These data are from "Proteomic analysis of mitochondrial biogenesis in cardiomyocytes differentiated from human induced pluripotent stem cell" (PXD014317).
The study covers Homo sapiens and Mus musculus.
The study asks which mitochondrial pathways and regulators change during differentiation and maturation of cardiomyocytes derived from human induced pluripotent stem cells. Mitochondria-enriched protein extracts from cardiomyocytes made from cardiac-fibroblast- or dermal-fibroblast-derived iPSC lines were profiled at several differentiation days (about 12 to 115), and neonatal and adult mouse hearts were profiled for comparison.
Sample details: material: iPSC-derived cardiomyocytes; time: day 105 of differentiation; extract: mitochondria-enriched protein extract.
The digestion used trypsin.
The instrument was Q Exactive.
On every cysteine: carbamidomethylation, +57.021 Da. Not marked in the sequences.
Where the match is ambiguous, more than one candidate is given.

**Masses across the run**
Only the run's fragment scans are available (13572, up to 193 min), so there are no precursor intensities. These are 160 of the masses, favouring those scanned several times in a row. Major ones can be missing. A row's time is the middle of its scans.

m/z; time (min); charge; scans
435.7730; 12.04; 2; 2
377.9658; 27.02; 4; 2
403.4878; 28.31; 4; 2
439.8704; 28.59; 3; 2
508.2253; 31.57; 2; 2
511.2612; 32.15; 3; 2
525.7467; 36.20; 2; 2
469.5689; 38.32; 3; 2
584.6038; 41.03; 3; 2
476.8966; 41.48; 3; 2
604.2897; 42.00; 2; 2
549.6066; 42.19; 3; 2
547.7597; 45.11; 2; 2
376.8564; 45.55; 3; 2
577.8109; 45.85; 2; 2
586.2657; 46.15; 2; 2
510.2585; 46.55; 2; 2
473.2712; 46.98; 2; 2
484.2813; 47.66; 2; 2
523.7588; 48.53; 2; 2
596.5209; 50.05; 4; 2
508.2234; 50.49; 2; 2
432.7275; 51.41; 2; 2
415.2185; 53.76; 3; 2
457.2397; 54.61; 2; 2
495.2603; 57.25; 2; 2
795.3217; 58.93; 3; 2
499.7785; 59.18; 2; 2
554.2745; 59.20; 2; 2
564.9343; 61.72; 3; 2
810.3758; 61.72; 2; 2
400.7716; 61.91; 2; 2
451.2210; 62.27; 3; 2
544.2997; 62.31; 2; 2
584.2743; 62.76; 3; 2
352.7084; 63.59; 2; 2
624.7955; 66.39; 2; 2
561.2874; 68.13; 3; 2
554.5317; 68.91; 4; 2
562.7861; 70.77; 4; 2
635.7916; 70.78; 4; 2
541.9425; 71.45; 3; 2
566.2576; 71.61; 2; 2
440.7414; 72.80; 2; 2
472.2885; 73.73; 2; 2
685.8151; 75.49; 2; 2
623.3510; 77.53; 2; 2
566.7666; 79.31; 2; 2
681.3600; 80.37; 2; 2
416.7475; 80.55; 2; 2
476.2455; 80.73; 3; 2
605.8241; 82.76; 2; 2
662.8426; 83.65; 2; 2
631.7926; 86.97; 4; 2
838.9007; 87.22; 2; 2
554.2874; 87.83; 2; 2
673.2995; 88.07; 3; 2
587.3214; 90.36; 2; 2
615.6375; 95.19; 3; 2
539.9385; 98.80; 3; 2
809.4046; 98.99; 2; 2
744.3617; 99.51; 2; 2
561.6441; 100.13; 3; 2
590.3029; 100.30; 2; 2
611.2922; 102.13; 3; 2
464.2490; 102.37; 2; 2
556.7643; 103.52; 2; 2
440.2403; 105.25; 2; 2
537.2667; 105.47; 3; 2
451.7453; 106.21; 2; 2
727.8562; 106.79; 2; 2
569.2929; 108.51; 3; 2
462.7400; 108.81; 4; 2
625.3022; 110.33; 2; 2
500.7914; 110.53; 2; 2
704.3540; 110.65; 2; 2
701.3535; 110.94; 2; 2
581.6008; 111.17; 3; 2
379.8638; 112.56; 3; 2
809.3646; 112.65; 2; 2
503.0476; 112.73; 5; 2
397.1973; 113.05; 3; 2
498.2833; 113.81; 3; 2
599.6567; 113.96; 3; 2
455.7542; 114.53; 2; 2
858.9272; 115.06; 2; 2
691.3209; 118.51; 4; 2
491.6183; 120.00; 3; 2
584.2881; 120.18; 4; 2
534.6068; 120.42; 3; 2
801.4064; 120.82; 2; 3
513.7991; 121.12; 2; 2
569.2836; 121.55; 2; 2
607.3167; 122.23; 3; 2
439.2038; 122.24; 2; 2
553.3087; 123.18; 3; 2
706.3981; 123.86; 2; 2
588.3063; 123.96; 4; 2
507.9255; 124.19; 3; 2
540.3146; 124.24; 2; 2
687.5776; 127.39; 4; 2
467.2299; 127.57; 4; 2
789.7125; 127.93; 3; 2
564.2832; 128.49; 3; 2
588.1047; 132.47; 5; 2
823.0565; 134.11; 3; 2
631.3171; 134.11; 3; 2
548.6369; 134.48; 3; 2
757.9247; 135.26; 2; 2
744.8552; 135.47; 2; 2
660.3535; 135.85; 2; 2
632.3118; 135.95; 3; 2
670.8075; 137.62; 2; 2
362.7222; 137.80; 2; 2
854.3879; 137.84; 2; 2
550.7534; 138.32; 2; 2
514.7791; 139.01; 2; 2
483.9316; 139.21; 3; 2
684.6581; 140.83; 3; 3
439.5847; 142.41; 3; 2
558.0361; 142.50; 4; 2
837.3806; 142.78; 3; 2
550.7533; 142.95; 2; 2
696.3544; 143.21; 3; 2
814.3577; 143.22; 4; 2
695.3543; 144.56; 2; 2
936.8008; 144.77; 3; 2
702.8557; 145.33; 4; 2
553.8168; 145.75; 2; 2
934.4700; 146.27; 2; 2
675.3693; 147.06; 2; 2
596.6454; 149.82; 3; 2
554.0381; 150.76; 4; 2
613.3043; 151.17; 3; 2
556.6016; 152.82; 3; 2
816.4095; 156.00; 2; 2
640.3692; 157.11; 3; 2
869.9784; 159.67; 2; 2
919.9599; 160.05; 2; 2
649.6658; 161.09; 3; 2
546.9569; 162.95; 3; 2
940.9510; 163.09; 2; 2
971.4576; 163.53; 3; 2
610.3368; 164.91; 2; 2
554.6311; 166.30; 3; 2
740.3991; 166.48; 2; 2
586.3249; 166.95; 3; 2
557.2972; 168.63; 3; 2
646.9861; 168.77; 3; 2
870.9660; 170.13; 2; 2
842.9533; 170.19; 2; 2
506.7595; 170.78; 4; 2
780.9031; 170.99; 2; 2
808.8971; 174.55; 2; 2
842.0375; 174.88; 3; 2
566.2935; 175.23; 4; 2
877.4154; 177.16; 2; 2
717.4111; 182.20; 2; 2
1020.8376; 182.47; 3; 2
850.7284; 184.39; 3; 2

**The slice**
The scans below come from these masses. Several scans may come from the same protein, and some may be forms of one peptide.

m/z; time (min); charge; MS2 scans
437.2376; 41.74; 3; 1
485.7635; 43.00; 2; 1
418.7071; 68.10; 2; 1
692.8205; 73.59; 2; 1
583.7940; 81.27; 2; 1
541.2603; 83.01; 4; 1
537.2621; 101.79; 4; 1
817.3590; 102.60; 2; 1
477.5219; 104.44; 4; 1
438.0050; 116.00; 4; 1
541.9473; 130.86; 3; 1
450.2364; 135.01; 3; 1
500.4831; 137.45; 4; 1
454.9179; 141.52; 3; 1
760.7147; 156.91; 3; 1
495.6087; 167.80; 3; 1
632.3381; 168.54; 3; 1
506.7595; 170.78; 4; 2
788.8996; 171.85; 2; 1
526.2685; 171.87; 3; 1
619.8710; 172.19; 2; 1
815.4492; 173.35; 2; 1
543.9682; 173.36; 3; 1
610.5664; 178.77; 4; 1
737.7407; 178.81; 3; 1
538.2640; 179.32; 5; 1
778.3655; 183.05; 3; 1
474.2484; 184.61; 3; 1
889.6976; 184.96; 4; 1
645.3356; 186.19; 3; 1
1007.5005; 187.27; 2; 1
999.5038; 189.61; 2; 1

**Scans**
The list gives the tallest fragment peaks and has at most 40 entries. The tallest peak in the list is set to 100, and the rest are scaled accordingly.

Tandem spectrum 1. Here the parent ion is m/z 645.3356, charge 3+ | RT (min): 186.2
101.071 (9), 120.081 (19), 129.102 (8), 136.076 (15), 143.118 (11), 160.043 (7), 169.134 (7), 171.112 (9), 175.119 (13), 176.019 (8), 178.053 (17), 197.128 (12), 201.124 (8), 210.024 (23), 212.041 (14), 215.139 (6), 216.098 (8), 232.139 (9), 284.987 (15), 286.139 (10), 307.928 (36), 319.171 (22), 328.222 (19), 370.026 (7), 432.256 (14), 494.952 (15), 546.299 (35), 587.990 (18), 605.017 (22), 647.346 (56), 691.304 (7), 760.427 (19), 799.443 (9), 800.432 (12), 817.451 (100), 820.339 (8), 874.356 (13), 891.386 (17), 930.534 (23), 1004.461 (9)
Proposed sequence: DGLQNYEALLGLTNLSGR [99%]
Protein: Protein unc-45 homolog B (UNC45B, Q8IWX7)
Peak identities:
ion	m/z
y8	817.45
y6	647.35
y5	546.30
y9	930.53
y3	319.17
y7	760.43
y16^3	587.99
b8	891.39
imm(Y)	136.08
y4	432.26
b8-17	874.36
y1	175.12
int LT-18	197.13
y8-17	800.43
int GL-28	143.12
b3	286.14
y2	232.14
y8-18	799.44
int GL	171.11
b9	1004.46
imm(Q)	101.07
int TN	216.10
int LS	201.12
b7	820.34
b6	691.30
int LT	215.14

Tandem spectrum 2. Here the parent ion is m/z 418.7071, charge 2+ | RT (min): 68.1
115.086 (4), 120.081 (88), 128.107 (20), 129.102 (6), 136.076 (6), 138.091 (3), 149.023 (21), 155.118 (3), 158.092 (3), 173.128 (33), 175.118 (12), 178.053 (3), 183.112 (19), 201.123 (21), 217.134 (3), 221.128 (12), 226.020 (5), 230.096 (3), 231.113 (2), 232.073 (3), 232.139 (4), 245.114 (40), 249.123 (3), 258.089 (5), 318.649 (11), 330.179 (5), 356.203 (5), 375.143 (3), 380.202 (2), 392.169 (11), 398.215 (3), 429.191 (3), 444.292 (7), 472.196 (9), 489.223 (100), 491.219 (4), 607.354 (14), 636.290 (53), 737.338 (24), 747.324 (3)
Proposed sequence: VTFCGPR [65%]
Protein: Olfactory receptor 1D4 (OR1D4, P47884) (or a close relative), if the peptide is right
Peak identities:
ion	m/z
y4	489.22
imm(F)	120.08
y5	636.29
y4^2	245.11
a2	173.13
y6	737.34
b2	201.12
b2-18	183.11
y1	175.12
int TF-28	221.13
y5^2	318.65
y4-17	472.20
b3-18	330.18
int TF	249.12
y1-17	158.09
int TF-18	231.11

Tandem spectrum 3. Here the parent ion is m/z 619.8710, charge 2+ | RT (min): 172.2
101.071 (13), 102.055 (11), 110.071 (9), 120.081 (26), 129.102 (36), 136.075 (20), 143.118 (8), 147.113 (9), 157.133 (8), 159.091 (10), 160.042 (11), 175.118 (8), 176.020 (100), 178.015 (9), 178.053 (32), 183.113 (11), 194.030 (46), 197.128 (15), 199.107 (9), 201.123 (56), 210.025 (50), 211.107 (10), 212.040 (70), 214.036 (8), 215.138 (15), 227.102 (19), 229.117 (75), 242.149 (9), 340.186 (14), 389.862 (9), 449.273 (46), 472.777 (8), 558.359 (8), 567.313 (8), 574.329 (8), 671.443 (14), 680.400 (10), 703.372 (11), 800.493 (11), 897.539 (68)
Proposed sequence: EVIPELVQLAK [99%]
Protein: Protein unc-45 homolog B (UNC45B, Q8IWX7)
Peak identities:
ion	m/z
b2	229.12
y8	897.54
a2	201.12
y8^2	449.27
y1-18	129.10
int IPE	340.19
y6	671.44
imm(Q)	101.07
y7	800.49
a1	102.06
b2-18	211.11
int PELVQL	680.40
y1	147.11
y5	558.36
int PELVQ	567.31

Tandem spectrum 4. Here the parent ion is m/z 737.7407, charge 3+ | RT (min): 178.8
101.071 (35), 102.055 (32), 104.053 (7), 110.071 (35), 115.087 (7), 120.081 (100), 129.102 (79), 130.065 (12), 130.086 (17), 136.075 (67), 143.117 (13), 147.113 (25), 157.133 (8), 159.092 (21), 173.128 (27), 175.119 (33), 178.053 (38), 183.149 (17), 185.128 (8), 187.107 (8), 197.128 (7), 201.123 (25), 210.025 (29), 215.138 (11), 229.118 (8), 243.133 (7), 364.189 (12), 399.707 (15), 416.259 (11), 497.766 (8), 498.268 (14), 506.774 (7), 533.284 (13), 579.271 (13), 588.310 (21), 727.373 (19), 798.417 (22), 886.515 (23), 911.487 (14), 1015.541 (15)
Proposed sequence: REVENVAITALEGLKGDLAGR [90%]
Protein: Creatine kinase S-type, mitochondrial (CKMT2, P17540)
Peak identities:
ion	m/z
y1	175.12
imm(E)	102.06
y9	886.52
b7	798.42
y6	588.31
b6	727.37
y10	1015.54
b7^2	399.71
b9-17^2	498.27
b8	911.49
b10-18^2	533.28
b6^2	364.19
y4	416.26
b9-18^2	497.77
b9^2	506.77

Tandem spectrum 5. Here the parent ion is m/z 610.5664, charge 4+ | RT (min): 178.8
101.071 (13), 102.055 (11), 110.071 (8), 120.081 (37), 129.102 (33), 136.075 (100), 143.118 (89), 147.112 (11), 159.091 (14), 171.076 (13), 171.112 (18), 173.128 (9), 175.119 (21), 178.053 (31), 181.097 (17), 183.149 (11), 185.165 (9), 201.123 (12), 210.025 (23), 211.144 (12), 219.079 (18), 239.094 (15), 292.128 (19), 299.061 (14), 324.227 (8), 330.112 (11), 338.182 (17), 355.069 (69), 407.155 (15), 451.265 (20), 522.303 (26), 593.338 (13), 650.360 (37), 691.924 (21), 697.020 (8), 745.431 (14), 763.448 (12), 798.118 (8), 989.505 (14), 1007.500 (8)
Proposed sequence: GLYQDLEDKEKLEDLGAALYR [99%]
Protein: Inactive ADP-ribosyltransferase ARH2 (ADPRHL1, Q8NDY3)
Peak identities:
ion	m/z
imm(Y)	136.08
a2	143.12
y6	650.36
y4	522.30
y1	175.12
y3	451.27
int YQ	292.13
b2	171.11
y2	338.18
int YQD	407.16
y17^2	989.51
y5	593.34
imm(Q)	101.07
y7	763.45
imm(E)	102.06

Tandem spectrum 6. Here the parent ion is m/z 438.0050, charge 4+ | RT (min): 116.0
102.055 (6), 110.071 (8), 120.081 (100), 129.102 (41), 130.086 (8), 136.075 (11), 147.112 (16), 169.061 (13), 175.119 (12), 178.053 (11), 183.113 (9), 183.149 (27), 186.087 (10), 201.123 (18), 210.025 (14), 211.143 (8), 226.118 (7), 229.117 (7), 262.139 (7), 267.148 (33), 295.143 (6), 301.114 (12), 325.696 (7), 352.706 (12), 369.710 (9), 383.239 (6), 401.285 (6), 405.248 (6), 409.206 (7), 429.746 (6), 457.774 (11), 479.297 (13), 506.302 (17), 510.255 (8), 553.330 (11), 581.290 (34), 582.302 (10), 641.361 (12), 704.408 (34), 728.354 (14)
Proposed sequence: GQDIKVPPPLPQFGKK [99%]
Protein: Creatine kinase S-type, mitochondrial (CKMT2, P17540)
Peak identities:
ion	m/z
imm(F)	120.08
y1-18	129.10
y6	704.41
int PL-28	183.15
int DI-28	201.12
y9^2	506.30
y1	147.11
y4	479.30
b2-17	169.06
b6	641.36
b3	301.11
y6^2	352.71
y8^2	457.77
b2	186.09
b7^2	369.71
int PL	211.14
y1-17	130.09
int PQ	226.12
int DI	229.12
int PPPL	405.25

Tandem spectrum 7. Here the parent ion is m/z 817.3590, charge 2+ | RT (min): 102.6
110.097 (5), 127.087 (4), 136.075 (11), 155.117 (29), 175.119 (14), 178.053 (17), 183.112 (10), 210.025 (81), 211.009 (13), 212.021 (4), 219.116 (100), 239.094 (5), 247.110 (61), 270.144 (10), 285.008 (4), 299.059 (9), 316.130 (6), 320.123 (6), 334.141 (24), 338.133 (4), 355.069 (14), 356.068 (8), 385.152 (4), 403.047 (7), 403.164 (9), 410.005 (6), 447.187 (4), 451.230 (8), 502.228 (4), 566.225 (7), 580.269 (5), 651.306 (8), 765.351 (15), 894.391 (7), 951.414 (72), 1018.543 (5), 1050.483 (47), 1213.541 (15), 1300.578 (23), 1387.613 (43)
Proposed sequence: M[+15.9949]VSSYVGENAEFER [99%]
Protein: Succinyl-CoA:3-ketoacid coenzyme A transferase 1, mitochondrial (OXCT1, P55809)
Peak identities:
ion	m/z
a2	219.12
y8	951.41
b2	247.11
y9	1050.48
y12	1387.61
b3	334.14
y11	1300.58
y10	1213.54
y6	765.35
y1	175.12
imm(Y)	136.08
b2-64	183.11
b3-64	270.14
b4-18	403.16
y3	451.23
y5	651.31
y7	894.39
b5-18	566.23
b3-18	316.13
int SSY-18	320.12
y4	580.27
int SSY	338.13

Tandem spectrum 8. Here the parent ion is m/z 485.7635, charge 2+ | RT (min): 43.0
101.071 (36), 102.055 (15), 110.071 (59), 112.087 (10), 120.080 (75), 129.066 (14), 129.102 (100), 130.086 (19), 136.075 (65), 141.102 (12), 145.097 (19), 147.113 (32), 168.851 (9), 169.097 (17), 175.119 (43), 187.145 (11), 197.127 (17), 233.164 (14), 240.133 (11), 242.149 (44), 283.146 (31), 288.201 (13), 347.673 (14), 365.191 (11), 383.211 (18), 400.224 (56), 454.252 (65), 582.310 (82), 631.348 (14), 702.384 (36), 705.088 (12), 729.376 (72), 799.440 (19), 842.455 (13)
Proposed sequence: GALFQAHAR [99%]
Protein: Acyl-coenzyme A thioesterase 1 (ACOT1, Q86TX2) (or a close relative)
Peak identities:
ion	m/z
y5	582.31
imm(F)	120.08
y6	729.38
y4	454.25
imm(H)	110.07
b3	242.15
y1	175.12
a2	101.07
y5-17^2	283.15
y3	383.21
b2	129.07
y7	842.46
y6^2	365.19
imm(R-17)	112.09

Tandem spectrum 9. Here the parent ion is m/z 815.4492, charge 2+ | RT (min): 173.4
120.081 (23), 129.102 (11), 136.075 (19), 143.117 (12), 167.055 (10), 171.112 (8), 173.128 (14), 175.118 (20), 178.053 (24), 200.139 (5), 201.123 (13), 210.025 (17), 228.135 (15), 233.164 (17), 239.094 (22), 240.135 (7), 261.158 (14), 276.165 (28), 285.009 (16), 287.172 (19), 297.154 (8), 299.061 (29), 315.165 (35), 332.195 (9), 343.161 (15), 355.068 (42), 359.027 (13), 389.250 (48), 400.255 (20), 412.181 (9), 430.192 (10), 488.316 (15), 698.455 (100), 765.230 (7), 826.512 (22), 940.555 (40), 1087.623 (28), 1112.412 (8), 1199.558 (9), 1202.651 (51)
Proposed sequence: LSGGIDFNQPLVITR [99%]
Protein: PDZ and LIM domain protein 3 (PDLIM3, Q53GG5)
Peak identities:
ion	m/z
y6	698.46
y10	1202.65
y3	389.25
y8	940.56
b4	315.17
y9	1087.62
y2	276.17
imm(F)	120.08
y7	826.51
y1	175.12
a4	287.17
int GGI	228.14
y4	488.32
int GGID	343.16
a2	173.13
b2	201.12
int GI-28	143.12
int GI	171.11
b4-18	297.15
b3-18	240.14

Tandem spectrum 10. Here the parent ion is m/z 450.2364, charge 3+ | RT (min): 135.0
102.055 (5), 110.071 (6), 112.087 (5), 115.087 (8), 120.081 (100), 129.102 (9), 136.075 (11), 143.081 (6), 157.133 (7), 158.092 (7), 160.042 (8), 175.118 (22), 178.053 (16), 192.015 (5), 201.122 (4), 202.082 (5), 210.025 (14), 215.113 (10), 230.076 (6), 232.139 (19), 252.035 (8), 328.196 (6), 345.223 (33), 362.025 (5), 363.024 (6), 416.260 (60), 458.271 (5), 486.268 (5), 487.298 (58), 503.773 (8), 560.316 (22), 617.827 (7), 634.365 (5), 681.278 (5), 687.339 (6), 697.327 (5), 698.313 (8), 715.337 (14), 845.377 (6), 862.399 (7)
Proposed sequence: NDLRDTFAALGR [99%]
Protein: Myosin regulatory light chain 2, ventricular/cardiac muscle isoform (MYL2, P10916)
Peak identities:
ion	m/z
imm(F)	120.08
y4	416.26
y5	487.30
y3	345.22
y10^2	560.32
y1	175.12
y2	232.14
b6	715.34
y2-17	215.11
b6-17	698.31
int AA-28	115.09
y9^2	503.77
y1-17	158.09
b7	862.40
y11^2	617.83
y3-17	328.20
b2	230.08
a6	687.34
b7-17	845.38
int AA	143.08
a2	202.08
b6-18	697.33
imm(R-17)	112.09
y6	634.37
int LRDT	486.27

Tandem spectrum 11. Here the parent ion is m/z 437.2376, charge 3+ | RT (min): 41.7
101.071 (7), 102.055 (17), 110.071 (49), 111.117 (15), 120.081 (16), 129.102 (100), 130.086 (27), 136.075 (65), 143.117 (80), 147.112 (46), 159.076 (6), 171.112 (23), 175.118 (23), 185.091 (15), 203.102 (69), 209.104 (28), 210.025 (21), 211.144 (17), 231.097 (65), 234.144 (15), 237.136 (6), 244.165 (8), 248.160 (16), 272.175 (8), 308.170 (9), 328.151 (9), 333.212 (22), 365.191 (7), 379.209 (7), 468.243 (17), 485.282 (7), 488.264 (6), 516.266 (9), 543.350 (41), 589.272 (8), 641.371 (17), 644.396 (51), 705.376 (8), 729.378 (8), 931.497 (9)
Proposed sequence: AVHAHVNLGYTK [99%]
Protein: Protein NipSnap homolog 3A (NIPSNAP3A, Q9UFN0)
Peak identities:
ion	m/z
y1-18	129.10
a2	143.12
imm(Y)	136.08
imm(H)	110.07
y1	147.11
y1-17	130.09
b2	171.11
y4	468.24
y2	248.16
b3	308.17
y8	931.50
b5	516.27
b7	729.38
b4	379.21
b7^2	365.19

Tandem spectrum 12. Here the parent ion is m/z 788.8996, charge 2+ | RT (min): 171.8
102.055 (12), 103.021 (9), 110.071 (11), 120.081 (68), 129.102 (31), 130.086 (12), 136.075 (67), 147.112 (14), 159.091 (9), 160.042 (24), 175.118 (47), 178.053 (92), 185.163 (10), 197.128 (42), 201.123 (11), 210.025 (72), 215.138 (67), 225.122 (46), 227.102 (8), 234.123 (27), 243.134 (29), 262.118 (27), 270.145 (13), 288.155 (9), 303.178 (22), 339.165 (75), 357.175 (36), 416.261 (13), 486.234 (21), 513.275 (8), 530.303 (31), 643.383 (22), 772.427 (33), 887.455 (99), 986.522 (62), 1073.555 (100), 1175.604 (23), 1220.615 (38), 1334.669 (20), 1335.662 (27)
Proposed sequence: ELNFSVDEINQIR [99%]
Protein: Ankyrin-3 (ANK3, Q12955)
Peak identities:
ion	m/z
y9	1073.56
y7	887.46
b3-18	339.17
imm(F)	120.08
a2	215.14
y8	986.52
y1	175.12
b2-18	225.12
y10	1220.62
b3	357.18
y6	772.43
y4	530.30
b2	243.13
int NF	262.12
y11+i	1335.66
int NF-28	234.12
y5	643.38
b4-18	486.23
y11	1334.67
y3	416.26
a1	102.06
y4-17	513.28

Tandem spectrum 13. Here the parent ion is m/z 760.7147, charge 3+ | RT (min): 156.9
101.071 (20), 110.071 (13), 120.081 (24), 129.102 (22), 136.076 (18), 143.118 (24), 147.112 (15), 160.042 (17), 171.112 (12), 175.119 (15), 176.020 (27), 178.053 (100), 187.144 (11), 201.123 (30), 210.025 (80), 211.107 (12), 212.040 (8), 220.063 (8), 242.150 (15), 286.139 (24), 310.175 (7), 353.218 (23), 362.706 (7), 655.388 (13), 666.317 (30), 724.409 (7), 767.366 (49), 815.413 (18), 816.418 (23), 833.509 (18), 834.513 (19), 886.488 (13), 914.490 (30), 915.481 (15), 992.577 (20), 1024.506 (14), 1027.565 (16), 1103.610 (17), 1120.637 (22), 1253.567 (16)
Proposed sequence: RGITNLCVIGGDGSLTGADTFR [90%]
Protein: ATP-dependent 6-phosphofructokinase, muscle type (PFKM, P08237)
Peak identities:
ion	m/z
y7	767.37
b8	914.49
y6	666.32
imm(F)	120.08
b7	815.41
y13	1253.57
b9	1027.57
y1	175.12
y10	1024.51
a8	886.49
b6	655.39

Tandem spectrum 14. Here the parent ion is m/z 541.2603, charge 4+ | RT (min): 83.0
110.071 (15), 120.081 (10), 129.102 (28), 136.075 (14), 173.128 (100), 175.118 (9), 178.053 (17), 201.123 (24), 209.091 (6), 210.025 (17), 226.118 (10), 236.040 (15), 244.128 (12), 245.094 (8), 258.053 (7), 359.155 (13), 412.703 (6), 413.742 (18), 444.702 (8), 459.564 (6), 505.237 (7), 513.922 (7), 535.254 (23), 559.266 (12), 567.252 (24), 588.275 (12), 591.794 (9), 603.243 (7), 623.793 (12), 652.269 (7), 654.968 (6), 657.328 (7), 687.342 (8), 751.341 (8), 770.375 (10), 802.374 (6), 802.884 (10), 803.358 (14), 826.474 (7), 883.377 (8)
Proposed sequence: SLDKDPM[+15.9949]LLSGTHVM[+15.9949]EGSGR [99%]
Protein: Plasma membrane calcium-transporting ATPase 4 (ATP2B4, P23634)
Peak identities:
ion	m/z
a2	173.13
b2	201.12
y11^2	567.25
y15^3	535.25
imm(H)	110.07
b7	803.36
int DKD	359.16
y12^2	623.79
y6-64	588.28
b5	559.27
int DK	244.13
y15-64^2	770.38
y1	175.12
y12-64^2	591.79
y7-64	687.34
y8^2	444.70
y7	751.34
int PM[+15.9949]	245.09
y6	652.27
y5	505.24
y15^2	802.37
y8-64^2	412.70

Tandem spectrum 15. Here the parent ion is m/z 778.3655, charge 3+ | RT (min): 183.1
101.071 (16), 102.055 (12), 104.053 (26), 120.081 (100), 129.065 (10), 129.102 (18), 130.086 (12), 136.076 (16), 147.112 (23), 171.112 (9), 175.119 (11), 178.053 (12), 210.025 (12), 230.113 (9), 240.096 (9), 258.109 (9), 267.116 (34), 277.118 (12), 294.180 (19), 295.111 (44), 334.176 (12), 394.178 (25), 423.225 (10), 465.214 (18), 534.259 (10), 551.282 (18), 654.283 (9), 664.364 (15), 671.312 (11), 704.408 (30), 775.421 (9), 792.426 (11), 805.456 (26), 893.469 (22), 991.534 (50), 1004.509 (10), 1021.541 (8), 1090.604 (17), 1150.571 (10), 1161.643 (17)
Proposed sequence: AGGANSNVFSMFEQTQIQEFK [99%]
Protein: Myosin regulatory light chain 2, ventricular/cardiac muscle isoform (MYL2, P10916)
Peak identities:
ion	m/z
imm(F)	120.08
imm(M)	104.05
y1	147.11
y7	893.47
y2	294.18
y1-18	129.10
y4	551.28
int VFSM	465.21
a2	101.07
y5	664.36
int FE	277.12
y1-17	130.09
imm(E)	102.06
int VFS	334.18
b8	671.31
y6	792.43
b2	129.07
y3	423.23
y9	1150.57
y8-17	1004.51
y4-17	534.26
int EQ-18	240.10
b8-17	654.28
int QT	230.11
int EQ	258.11

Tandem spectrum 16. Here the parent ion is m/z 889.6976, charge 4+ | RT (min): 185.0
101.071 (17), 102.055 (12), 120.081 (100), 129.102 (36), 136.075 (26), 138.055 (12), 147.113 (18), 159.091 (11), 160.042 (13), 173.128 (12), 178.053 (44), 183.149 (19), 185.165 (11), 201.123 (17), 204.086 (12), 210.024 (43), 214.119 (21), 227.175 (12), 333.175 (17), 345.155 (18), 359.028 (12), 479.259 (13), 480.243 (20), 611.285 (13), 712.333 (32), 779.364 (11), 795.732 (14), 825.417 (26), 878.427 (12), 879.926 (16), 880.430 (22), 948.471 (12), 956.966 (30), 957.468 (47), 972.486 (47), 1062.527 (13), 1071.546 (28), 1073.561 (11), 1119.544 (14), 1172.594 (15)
Proposed sequence: VNVKNEEIDEM[+15.9949]IKEAPGPINFTVFLTMFGEK [90%]
Protein: Myosin regulatory light chain 2, ventricular/cardiac muscle isoform (MYL2, P10916)
Peak identities:
ion	m/z
imm(F)	120.08
b17^2+i	957.47
y8	972.49
y1-18	129.10
y6	712.33
b17^2	956.97
y9	1071.55
y7	825.42
b15^2+i	880.43
b2	214.12
y4	480.24
y1	147.11
int TV	201.12
y3	333.18
b15^2	879.93
y10	1172.59
int PGPIN	479.26
y5	611.29
int TV-28	173.13
imm(E)	102.06

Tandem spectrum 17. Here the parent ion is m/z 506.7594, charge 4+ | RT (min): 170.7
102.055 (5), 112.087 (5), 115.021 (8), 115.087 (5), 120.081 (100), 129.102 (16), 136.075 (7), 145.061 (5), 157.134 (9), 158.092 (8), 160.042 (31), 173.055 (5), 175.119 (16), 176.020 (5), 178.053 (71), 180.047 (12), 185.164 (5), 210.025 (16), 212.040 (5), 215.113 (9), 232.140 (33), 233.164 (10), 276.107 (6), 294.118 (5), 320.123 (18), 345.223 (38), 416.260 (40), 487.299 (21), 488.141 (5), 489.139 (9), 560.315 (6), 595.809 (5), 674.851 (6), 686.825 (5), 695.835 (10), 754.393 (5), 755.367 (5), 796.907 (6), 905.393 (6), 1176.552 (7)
Relative to scan 10, this peptide measures about 675.32 Da heavier. Recurring here: scan 10's y1, y2, y3, y4, y5 and y10^2. Moved by the same mass: that scan's b2 to 905.39 (b8 here).
Proposed sequence: DGFIDKNDLRDTFAALGR [99%]
Protein: Myosin regulatory light chain 2, ventricular/cardiac muscle isoform (MYL2, P10916)
Peak identities:
ion	m/z
imm(F)	120.08
y4	416.26
y3	345.22
y2	232.14
y5	487.30
b3	320.12
y1	175.12
b12^2	695.84
y2-17	215.11
y1-17	158.09
b8	905.39
y12^2	674.85
y10^2	560.32
b12-18^2	686.83
a2	145.06
imm(R-17)	112.09
b2	173.06

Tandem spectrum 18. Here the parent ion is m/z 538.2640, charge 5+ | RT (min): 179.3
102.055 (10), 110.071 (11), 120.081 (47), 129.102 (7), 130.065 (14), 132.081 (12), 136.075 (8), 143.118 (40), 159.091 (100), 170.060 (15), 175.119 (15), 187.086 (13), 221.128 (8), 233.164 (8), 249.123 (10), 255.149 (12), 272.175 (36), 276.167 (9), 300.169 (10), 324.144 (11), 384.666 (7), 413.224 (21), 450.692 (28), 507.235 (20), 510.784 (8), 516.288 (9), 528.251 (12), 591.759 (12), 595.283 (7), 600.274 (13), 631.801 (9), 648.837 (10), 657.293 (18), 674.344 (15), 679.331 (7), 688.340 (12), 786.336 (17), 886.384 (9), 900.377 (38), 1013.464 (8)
Proposed sequence: GIWHNYDKTFLIWINEEDHTR [99%]
Protein: Creatine kinase S-type, mitochondrial (CKMT2, P17540)
Peak identities:
ion	m/z
imm(W)	159.09
imm(F)	120.08
a2	143.12
y7	900.38
int IW-28	272.18
y7^2	450.69
y3	413.22
y8^2	507.24
y5	657.29
y6	786.34
y1	175.12
y9^2	600.27
y4	528.25
b11^2	688.34
y9-17^2	591.76
imm(H)	110.07
int WH	324.14
int TF	249.12
imm(E)	102.06
int IW	300.17
b10^2	631.80
b7	886.38
y2	276.17
imm(Y)	136.08
int TF-28	221.13
y8	1013.46
y6-18^2	384.67
b11-18^2	679.33

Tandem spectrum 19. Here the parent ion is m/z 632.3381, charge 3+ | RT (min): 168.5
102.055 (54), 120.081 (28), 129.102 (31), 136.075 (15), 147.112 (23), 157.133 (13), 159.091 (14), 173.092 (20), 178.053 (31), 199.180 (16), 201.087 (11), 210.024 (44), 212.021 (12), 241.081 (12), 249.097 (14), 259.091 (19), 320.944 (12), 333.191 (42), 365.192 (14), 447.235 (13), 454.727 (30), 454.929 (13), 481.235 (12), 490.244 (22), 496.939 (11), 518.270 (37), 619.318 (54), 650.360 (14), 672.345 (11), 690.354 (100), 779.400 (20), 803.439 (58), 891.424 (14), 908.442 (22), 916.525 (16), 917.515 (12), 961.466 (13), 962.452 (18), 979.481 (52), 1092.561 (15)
Proposed sequence: QHVVSVEEALLATGQWK [99%]
Protein: Thrombospondin-1 (THBS1, P07996)
Peak identities:
ion	m/z
y6	690.35
y7	803.44
y5	619.32
imm(E)	102.06
b9	979.48
y2	333.19
y4	518.27
y1-18	129.10
b8^2	454.73
y1	147.11
b8	908.44
b9^2	490.24
b7	779.40
int AT	173.09
int EE	259.09
b9-17	962.45
y8	916.53
b10	1092.56
b2-17	249.10
b8-17	891.42
b6	650.36
b3	365.19
imm(W)	159.09
b4-17	447.24
b9-18	961.47
b9-18^2	481.24
int EE-18	241.08
int EA	201.09
y6-18	672.35

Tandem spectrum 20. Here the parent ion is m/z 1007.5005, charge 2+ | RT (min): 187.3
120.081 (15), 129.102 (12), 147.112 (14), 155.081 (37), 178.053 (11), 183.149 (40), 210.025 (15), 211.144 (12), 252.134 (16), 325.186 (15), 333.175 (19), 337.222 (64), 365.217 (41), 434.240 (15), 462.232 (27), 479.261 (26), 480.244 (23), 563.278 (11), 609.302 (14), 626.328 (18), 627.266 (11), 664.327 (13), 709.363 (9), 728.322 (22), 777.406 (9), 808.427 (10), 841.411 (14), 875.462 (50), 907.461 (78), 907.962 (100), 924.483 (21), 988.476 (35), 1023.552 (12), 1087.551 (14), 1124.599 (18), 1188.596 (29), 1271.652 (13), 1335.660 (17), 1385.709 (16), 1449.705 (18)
Relative to scan 16, the neutral mass is about 1541.77 Da lighter. Shared peaks include that scan's y1, y3 and y4.
Proposed sequence: EAPGPINFTVFLTM[+15.9949]FGEK [99%]
Protein: Myosin regulatory light chain 2, ventricular/cardiac muscle isoform (MYL2, P10916) (or a close relative)
Peak identities:
ion	m/z
y16^2+i	907.96
y16^2	907.46
y16-64^2	875.46
int PGPI	365.22
y8	988.48
y10	1188.60
y4-18	462.23
int PGPIN	479.26
y4	480.24
y6	728.32
y8-64	924.48
y3	333.18
int PGPINF	626.33
y10-64	1124.60
y12	1449.71
y11	1335.66
y12-64	1385.71
int PGP	252.13
int PIN	325.19
imm(F)	120.08
y1	147.11
y9	1087.55
y7	841.41
y6-64	664.33
y1-18	129.10
y9-64	1023.55
y5-64	563.28
y7-64	777.41

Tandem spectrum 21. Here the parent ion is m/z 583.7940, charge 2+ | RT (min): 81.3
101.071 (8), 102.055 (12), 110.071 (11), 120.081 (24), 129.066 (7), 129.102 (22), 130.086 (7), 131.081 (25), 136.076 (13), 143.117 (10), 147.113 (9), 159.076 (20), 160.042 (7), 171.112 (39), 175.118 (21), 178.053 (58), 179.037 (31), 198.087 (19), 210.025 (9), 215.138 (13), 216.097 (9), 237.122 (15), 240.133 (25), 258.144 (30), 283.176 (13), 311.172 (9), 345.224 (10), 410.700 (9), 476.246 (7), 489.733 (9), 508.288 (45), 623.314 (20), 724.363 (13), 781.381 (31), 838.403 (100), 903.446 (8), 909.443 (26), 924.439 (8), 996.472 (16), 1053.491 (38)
Proposed sequence: LGSAGGTDYGLR [99%]
Protein: Protein unc-45 homolog B (UNC45B, Q8IWX7)
Peak identities:
ion	m/z
y8	838.40
y4	508.29
b2	171.11
y11	1053.49
y7	781.38
b3	258.14
y9	909.44
int SA-28	131.08
b3-18	240.13
y1	175.12
y5	623.31
int SA	159.08
int GSA-18	198.09
y10	996.47
imm(Y)	136.08
y6	724.36
y3	345.22
a2	143.12
b4-18	311.17
y10-18^2	489.73
y8-18^2	410.70
int GSA	216.10
int AG-28	101.07
int AG	129.07

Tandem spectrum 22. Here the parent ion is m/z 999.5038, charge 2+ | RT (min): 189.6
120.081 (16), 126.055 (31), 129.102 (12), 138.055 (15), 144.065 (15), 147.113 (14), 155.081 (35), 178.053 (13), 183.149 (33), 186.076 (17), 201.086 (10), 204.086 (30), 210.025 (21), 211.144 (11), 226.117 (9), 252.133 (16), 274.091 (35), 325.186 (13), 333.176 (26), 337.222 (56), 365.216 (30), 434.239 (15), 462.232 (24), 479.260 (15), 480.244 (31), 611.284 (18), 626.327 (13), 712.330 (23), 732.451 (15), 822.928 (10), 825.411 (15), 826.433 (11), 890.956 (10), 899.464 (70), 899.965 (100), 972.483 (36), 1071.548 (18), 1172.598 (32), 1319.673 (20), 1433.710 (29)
Relative to scan 20, this peptide measures about 15.99 Da lighter. The peaks in common include scan 20's y1, y3 and y4. Moved by the same mass: that scan's y6 to 712.33, y7 to 825.41, y8 to 972.48, y9 to 1071.55, y10 to 1172.60.
Proposed sequence: EAPGPINFTVFLTMFGEK [99%]
Protein: Myosin regulatory light chain 2, ventricular/cardiac muscle isoform (MYL2, P10916) (or a close relative)
Peak identities:
ion	m/z
y16^2+i	899.97
y16^2	899.46
y8	972.48
int PG	155.08
int PI-28	183.15
y10	1172.60
y4	480.24
int PGPI	365.22
y12	1433.71
y3	333.18
y4-18	462.23
y6	712.33
y11	1319.67
y9	1071.55
y5	611.28
imm(F)	120.08
int PGP	252.13
int PGPIN	479.26
y7	825.41
y1	147.11
int PIN	325.19
int PGPINF	626.33
y1-18	129.10
int PI	211.14
y16-17^2	890.96
b2	201.09
int APG	226.12

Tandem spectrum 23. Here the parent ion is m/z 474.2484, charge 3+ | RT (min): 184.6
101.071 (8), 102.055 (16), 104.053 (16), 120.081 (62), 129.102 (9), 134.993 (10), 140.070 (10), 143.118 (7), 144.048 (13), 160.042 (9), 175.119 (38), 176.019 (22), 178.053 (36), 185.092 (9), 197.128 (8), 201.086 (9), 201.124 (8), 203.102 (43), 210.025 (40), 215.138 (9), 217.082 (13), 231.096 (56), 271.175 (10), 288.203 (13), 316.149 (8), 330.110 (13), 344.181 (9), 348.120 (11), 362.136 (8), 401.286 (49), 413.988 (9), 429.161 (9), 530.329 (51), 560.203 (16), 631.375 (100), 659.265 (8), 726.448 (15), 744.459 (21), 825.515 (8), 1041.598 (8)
Proposed sequence: TEMSEVLTEILR [99%]
Protein: Mitochondrial import inner membrane translocase subunit TIM44 (Timm44, O35857, Mus musculus)
Peak identities:
ion	m/z
y5	631.38
b2	231.10
y4	530.33
y3	401.29
a2	203.10
y1	175.12
y6	744.46
b5-18	560.20
imm(M)	104.05
imm(E)	102.06
y6-18	726.45
int SE	217.08
y2	288.20
int EMS-18	330.11
int EMS	348.12
y2-17	271.18
int LTE	344.18
int LT	215.14
int SEV	316.15
int LT-18	197.13
b3	362.14
y9-18	1041.60
y7-18	825.52
b6-18	659.27

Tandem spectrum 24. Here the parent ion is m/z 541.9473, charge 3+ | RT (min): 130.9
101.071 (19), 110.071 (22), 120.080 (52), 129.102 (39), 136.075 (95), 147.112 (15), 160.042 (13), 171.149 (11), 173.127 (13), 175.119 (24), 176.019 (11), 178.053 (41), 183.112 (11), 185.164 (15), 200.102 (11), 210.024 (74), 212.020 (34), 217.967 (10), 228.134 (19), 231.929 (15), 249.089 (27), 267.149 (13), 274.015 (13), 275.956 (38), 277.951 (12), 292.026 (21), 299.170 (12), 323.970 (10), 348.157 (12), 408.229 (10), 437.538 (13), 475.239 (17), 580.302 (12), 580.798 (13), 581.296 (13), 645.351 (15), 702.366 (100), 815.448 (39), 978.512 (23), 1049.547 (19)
Proposed sequence: M[+15.9949]TVVQAYIGGIHYR [99%]
Protein: Plasma membrane calcium-transporting ATPase 4 (ATP2B4, P23634)
Peak identities:
ion	m/z
y6	702.37
imm(Y)	136.08
y7	815.45
b2	249.09
y1	175.12
y8	978.51
imm(H)	110.07
y9	1049.55
imm(Q)	101.07
int VQ	228.13
y3	475.24
y5	645.35
y10-17^2+i	581.30
y10-17^2	580.80
int VQA	299.17
b3	348.16
int QA	200.10
y7^2	408.23

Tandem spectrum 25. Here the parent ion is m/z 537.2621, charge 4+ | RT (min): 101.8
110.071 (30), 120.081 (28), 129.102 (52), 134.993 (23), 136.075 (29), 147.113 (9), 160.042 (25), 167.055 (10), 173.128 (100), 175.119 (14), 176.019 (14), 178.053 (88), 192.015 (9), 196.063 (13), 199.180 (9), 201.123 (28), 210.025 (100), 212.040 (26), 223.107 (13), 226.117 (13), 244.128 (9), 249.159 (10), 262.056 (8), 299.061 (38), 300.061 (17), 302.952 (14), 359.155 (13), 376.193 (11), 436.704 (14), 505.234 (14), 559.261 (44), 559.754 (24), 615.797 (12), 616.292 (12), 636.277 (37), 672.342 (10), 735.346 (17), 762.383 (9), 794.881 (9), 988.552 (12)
Relative to scan 14, this peptide measures about 15.99 Da lighter. Shared peaks include scan 14's b2, y1 and y5. Moved by the same mass, divided by the ion's charge: scan 14's y6 to 636.28, y7 to 735.35, y8^2 to 436.70, y11^2 to 559.26, y12^2 to 615.80.
Proposed sequence: SLDKDPM[+15.9949]LLSGTHVMEGSGR [99%]
Protein: Plasma membrane calcium-transporting ATPase 4 (ATP2B4, P23634)
Peak identities:
ion	m/z
a2	173.13
y11^2	559.26
y6	636.28
imm(H)	110.07
b2	201.12
y7	735.35
y5	505.23
y1	175.12
y8^2	436.70
int DKD	359.16
y12^2	615.80
y4	376.19
y13^2	672.34

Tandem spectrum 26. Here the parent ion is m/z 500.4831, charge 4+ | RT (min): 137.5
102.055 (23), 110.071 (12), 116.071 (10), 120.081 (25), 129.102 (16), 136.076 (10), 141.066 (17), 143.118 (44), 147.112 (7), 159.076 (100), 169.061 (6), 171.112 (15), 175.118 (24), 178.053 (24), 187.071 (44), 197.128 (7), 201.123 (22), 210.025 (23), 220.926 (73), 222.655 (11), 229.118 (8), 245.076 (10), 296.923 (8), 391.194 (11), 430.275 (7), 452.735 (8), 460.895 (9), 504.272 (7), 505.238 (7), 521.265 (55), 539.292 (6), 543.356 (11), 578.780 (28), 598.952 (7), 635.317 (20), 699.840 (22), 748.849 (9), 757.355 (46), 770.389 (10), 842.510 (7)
Proposed sequence: DAEGLDEIDHAEMELRR [99%]
Protein: Plasma membrane calcium-transporting ATPase 4 (ATP2B4, P23634)
Peak identities:
ion	m/z
a2	159.08
y8^2	521.27
y12^2	757.36
int GL-28	143.12
b2	187.07
y9^2	578.78
y1	175.12
imm(E)	102.06
int LD-28	201.12
y11^2	699.84
y10^2	635.32
int GL	171.11
imm(H)	110.07
y3^2	222.66
int DE	245.08
int LD	229.12
y7^2	452.74
y12^3	505.24
b2-18	169.06

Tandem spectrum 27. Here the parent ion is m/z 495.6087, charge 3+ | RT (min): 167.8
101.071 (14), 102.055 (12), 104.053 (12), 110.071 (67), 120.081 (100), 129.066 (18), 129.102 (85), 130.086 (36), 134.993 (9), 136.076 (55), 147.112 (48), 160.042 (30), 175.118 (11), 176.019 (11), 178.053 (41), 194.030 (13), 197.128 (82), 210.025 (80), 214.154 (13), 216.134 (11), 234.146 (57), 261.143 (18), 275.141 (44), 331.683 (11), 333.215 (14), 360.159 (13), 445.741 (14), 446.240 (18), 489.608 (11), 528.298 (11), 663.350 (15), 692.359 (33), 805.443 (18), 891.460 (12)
Proposed sequence: QITSHLLDMLVSK [99%]
Protein: Protein unc-45 homolog B (UNC45B, Q8IWX7)
Peak identities:
ion	m/z
y1-18	129.10
imm(H)	110.07
y2	234.15
y1	147.11
b5-18^2	275.14
y1-17	130.09
y6	692.36
b8-17^2	446.24
y7	805.44
b6-17	663.35
a1	101.07
y3	333.22
b8-18^2	445.74
int LDM	360.16
a2	214.15
imm(M)	104.05
b8-17	891.46
p-18^3	489.61
y9^2	528.30
b6-18^2	331.68
y2-18	216.13

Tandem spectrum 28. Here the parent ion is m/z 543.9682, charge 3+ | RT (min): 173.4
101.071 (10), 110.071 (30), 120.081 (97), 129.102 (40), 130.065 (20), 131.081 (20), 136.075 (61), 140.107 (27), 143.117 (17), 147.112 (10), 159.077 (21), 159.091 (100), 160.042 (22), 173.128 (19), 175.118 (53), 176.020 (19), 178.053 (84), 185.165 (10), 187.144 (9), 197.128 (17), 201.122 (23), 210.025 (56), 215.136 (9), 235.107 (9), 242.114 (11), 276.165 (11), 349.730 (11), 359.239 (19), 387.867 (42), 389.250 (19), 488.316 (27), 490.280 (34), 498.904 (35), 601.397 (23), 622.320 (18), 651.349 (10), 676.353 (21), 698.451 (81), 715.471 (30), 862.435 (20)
Same neutral mass as scan 9, in a different charge state and at about the same time. The peaks in common include scan 9's b2, y1, y2, y3, y4 and y6.
Proposed sequence: LSGGIDFNQPLVITR [99%]
Protein: PDZ and LIM domain protein 3 (PDLIM3, Q53GG5)
Peak identities:
ion	m/z
imm(F)	120.08
y6	698.45
y1	175.12
y4	488.32
y5	601.40
b2	201.12
y3	389.25
a2	173.13
y2	276.17
y6^2	349.73
imm(Q)	101.07

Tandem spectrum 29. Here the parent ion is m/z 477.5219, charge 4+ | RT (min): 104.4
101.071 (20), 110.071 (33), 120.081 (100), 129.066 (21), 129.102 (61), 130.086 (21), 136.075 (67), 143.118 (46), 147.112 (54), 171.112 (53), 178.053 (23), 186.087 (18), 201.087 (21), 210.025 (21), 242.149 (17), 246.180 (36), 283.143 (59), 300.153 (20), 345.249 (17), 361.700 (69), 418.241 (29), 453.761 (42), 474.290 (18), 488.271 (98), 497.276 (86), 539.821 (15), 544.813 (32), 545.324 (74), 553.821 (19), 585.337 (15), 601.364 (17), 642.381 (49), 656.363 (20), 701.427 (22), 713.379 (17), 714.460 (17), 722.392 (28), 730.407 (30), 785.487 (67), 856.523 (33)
Proposed sequence: KGNTALHIASLAGQAEVVK [99%]
Protein: Ankyrin-3 (ANK3, Q12955) (or a close relative)
Peak identities:
ion	m/z
b10-18^2	488.27
b10^2	497.28
y5	545.32
b7^2	361.70
y1-18	129.10
b3-17	283.14
y1	147.11
b9^2	453.76
y2	246.18
imm(H)	110.07
b11-18^2	544.81
y7	730.41
b8^2	418.24
b7	722.39
y1-17	130.09
int AE	201.09
int AG	129.07
int AEV	300.15
imm(Q)	101.07
y6-17	656.36
b11^2	553.82
y4	474.29
int GQ	186.09
y7-17	713.38
int LAG	242.15
y3	345.25
b6	585.34

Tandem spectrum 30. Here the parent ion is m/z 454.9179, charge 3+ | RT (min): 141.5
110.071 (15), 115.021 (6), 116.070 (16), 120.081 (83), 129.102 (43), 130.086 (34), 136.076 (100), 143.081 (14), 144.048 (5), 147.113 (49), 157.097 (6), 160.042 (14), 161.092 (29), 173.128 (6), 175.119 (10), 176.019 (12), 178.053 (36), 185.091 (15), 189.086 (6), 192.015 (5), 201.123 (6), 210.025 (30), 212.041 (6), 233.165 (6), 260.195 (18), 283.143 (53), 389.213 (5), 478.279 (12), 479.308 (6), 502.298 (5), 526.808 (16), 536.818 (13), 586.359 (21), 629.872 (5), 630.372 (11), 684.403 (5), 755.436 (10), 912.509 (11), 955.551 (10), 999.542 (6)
Proposed sequence: YFPSLAHLSSLK [99%]
Protein: Leucine-rich repeat-containing protein 10 (LRRC10, Q5BKY1)
Peak identities:
ion	m/z
imm(Y)	136.08
imm(F)	120.08
a2	283.14
y1	147.11
y1-18	129.10
y1-17	130.09
y2	260.20
y10^2	526.81
int PS	185.09
imm(H)	110.07
y9^2	478.28
y7	755.44
y9	955.55
int SL-28	173.13
int SL	201.12
int PS-28	157.10
y6	684.40

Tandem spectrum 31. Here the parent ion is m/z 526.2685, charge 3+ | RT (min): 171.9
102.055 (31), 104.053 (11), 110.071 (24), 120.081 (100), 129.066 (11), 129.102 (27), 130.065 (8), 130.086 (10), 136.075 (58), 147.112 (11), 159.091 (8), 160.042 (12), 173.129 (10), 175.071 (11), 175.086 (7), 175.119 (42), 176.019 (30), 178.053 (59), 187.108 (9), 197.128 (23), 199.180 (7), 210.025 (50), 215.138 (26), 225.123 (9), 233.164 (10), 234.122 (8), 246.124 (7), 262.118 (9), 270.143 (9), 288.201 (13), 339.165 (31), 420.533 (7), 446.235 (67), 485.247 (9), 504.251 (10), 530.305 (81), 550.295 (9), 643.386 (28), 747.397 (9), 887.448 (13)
Same neutral mass as scan 12, at another charge and at about the same time. The peaks in common include scan 12's y1, y4, y5 and y7.
Proposed sequence: ELNFSVDEINQIR [99%]
Protein: Ankyrin-3 (ANK3, Q12955)
Peak identities:
ion	m/z
imm(F)	120.08
y4	530.31
y1	175.12
a1	102.06
b3-18	339.17
y5	643.39
a2	215.14
y2	288.20
y7	887.45
b4	504.25
int SV	187.11
y8-17^2	485.25
int NF	262.12
b2-18	225.12
int NF-28	234.12

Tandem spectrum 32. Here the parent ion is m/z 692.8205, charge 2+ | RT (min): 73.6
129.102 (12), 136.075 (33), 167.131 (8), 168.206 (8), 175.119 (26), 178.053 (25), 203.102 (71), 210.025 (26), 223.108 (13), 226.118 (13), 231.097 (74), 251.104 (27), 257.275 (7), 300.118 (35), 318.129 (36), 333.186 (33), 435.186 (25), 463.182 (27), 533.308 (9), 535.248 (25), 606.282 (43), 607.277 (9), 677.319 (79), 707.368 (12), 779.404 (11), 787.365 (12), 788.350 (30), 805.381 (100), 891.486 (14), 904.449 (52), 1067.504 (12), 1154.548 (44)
Proposed sequence: TESYVQAASDASR [99%]
Protein: Protein unc-45 homolog B (UNC45B, Q8IWX7)
Peak identities:
ion	m/z
y8	805.38
y7	677.32
b2	231.10
a2	203.10
y9	904.45
y11	1154.55
y6	606.28
b3	318.13
b3-18	300.12
imm(Y)	136.08
y3	333.19
y8-17	788.35
int SY	251.10
b4-18	463.18
y1	175.12
y5	535.25
int SY-28	223.11
y8-18	787.37
y10	1067.50

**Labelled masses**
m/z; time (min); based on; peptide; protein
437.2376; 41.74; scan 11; AVHAHVNLGYTK; NIPSNAP3A
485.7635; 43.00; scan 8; GALFQAHAR; ACOT1 (or a close relative)
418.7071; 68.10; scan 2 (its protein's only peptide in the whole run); VTFCGPR (uncertain); OR1D4 (or a close relative), if the peptide is right (rests on one peptide)
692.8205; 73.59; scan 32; TESYVQAASDASR; UNC45B
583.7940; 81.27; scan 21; LGSAGGTDYGLR; UNC45B
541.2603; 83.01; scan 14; SLDKDPM[+15.9949]LLSGTHVM[+15.9949]EGSGR; ATP2B4
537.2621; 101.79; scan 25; SLDKDPM[+15.9949]LLSGTHVMEGSGR; ATP2B4
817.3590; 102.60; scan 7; M[+15.9949]VSSYVGENAEFER; OXCT1
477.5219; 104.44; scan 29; KGNTALHIASLAGQAEVVK; ANK3 (or a close relative)
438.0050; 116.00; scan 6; GQDIKVPPPLPQFGKK; CKMT2
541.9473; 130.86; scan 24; M[+15.9949]TVVQAYIGGIHYR; ATP2B4
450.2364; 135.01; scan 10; NDLRDTFAALGR; MYL2
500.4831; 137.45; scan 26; DAEGLDEIDHAEMELRR; ATP2B4
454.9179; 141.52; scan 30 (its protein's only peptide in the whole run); YFPSLAHLSSLK; LRRC10 (rests on one peptide)
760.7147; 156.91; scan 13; RGITNLCVIGGDGSLTGADTFR; PFKM
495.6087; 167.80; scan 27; QITSHLLDMLVSK; UNC45B
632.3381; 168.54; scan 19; QHVVSVEEALLATGQWK; THBS1
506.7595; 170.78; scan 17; DGFIDKNDLRDTFAALGR; MYL2
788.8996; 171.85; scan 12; ELNFSVDEINQIR; ANK3
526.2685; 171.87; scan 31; ELNFSVDEINQIR; ANK3
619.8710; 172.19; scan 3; EVIPELVQLAK; UNC45B
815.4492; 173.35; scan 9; LSGGIDFNQPLVITR; PDLIM3
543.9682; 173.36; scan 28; LSGGIDFNQPLVITR; PDLIM3
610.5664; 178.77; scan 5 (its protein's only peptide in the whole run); GLYQDLEDKEKLEDLGAALYR; ADPRHL1 (rests on one peptide)
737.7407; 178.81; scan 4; REVENVAITALEGLKGDLAGR; CKMT2
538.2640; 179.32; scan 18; GIWHNYDKTFLIWINEEDHTR; CKMT2
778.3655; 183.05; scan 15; AGGANSNVFSMFEQTQIQEFK; MYL2
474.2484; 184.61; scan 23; TEMSEVLTEILR; Timm44
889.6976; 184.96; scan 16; VNVKNEEIDEM[+15.9949]IKEAPGPINFTVFLTMFGEK; MYL2
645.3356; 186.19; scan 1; DGLQNYEALLGLTNLSGR; UNC45B
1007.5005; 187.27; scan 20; EAPGPINFTVFLTM[+15.9949]FGEK; MYL2 (or a close relative)
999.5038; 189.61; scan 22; EAPGPINFTVFLTMFGEK; MYL2 (or a close relative)

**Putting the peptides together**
- Scans 1, 3, 21, 27 and 32: 5 peptides of Protein unc-45 homolog B (UNC45B, Q8IWX7). These scans cover residues 56-68, 277-289, 489-500, 590-600 and 732-749 of its 931 residues.
- Scans 4, 6 and 18: 3 peptides of Creatine kinase S-type, mitochondrial (CKMT2, P17540). These scans cover residues 186-206, 250-270 and 404-419 of its 419 residues.
- Scans 10, 15, 16, 17, 20 and 22: 5 peptides of Myosin regulatory light chain 2, ventricular/cardiac muscle isoform (MYL2, P10916). These scans cover residues 10-30 and 41-89 of its 166 residues. 1 of the peptides could also come from a close relative.
- Scans 12, 29 and 31: 2 peptides of Ankyrin-3 (ANK3, Q12955). These scans cover residues 106-124 and 4111-4123 of its 4377 residues. 1 of the peptides could also come from a close relative.
- Scans 14, 24, 25 and 26: 3 peptides of Plasma membrane calcium-transporting ATPase 4 (ATP2B4, P23634). These scans cover residues 249-268, 475-488 and 1072-1088 of its 1241 residues.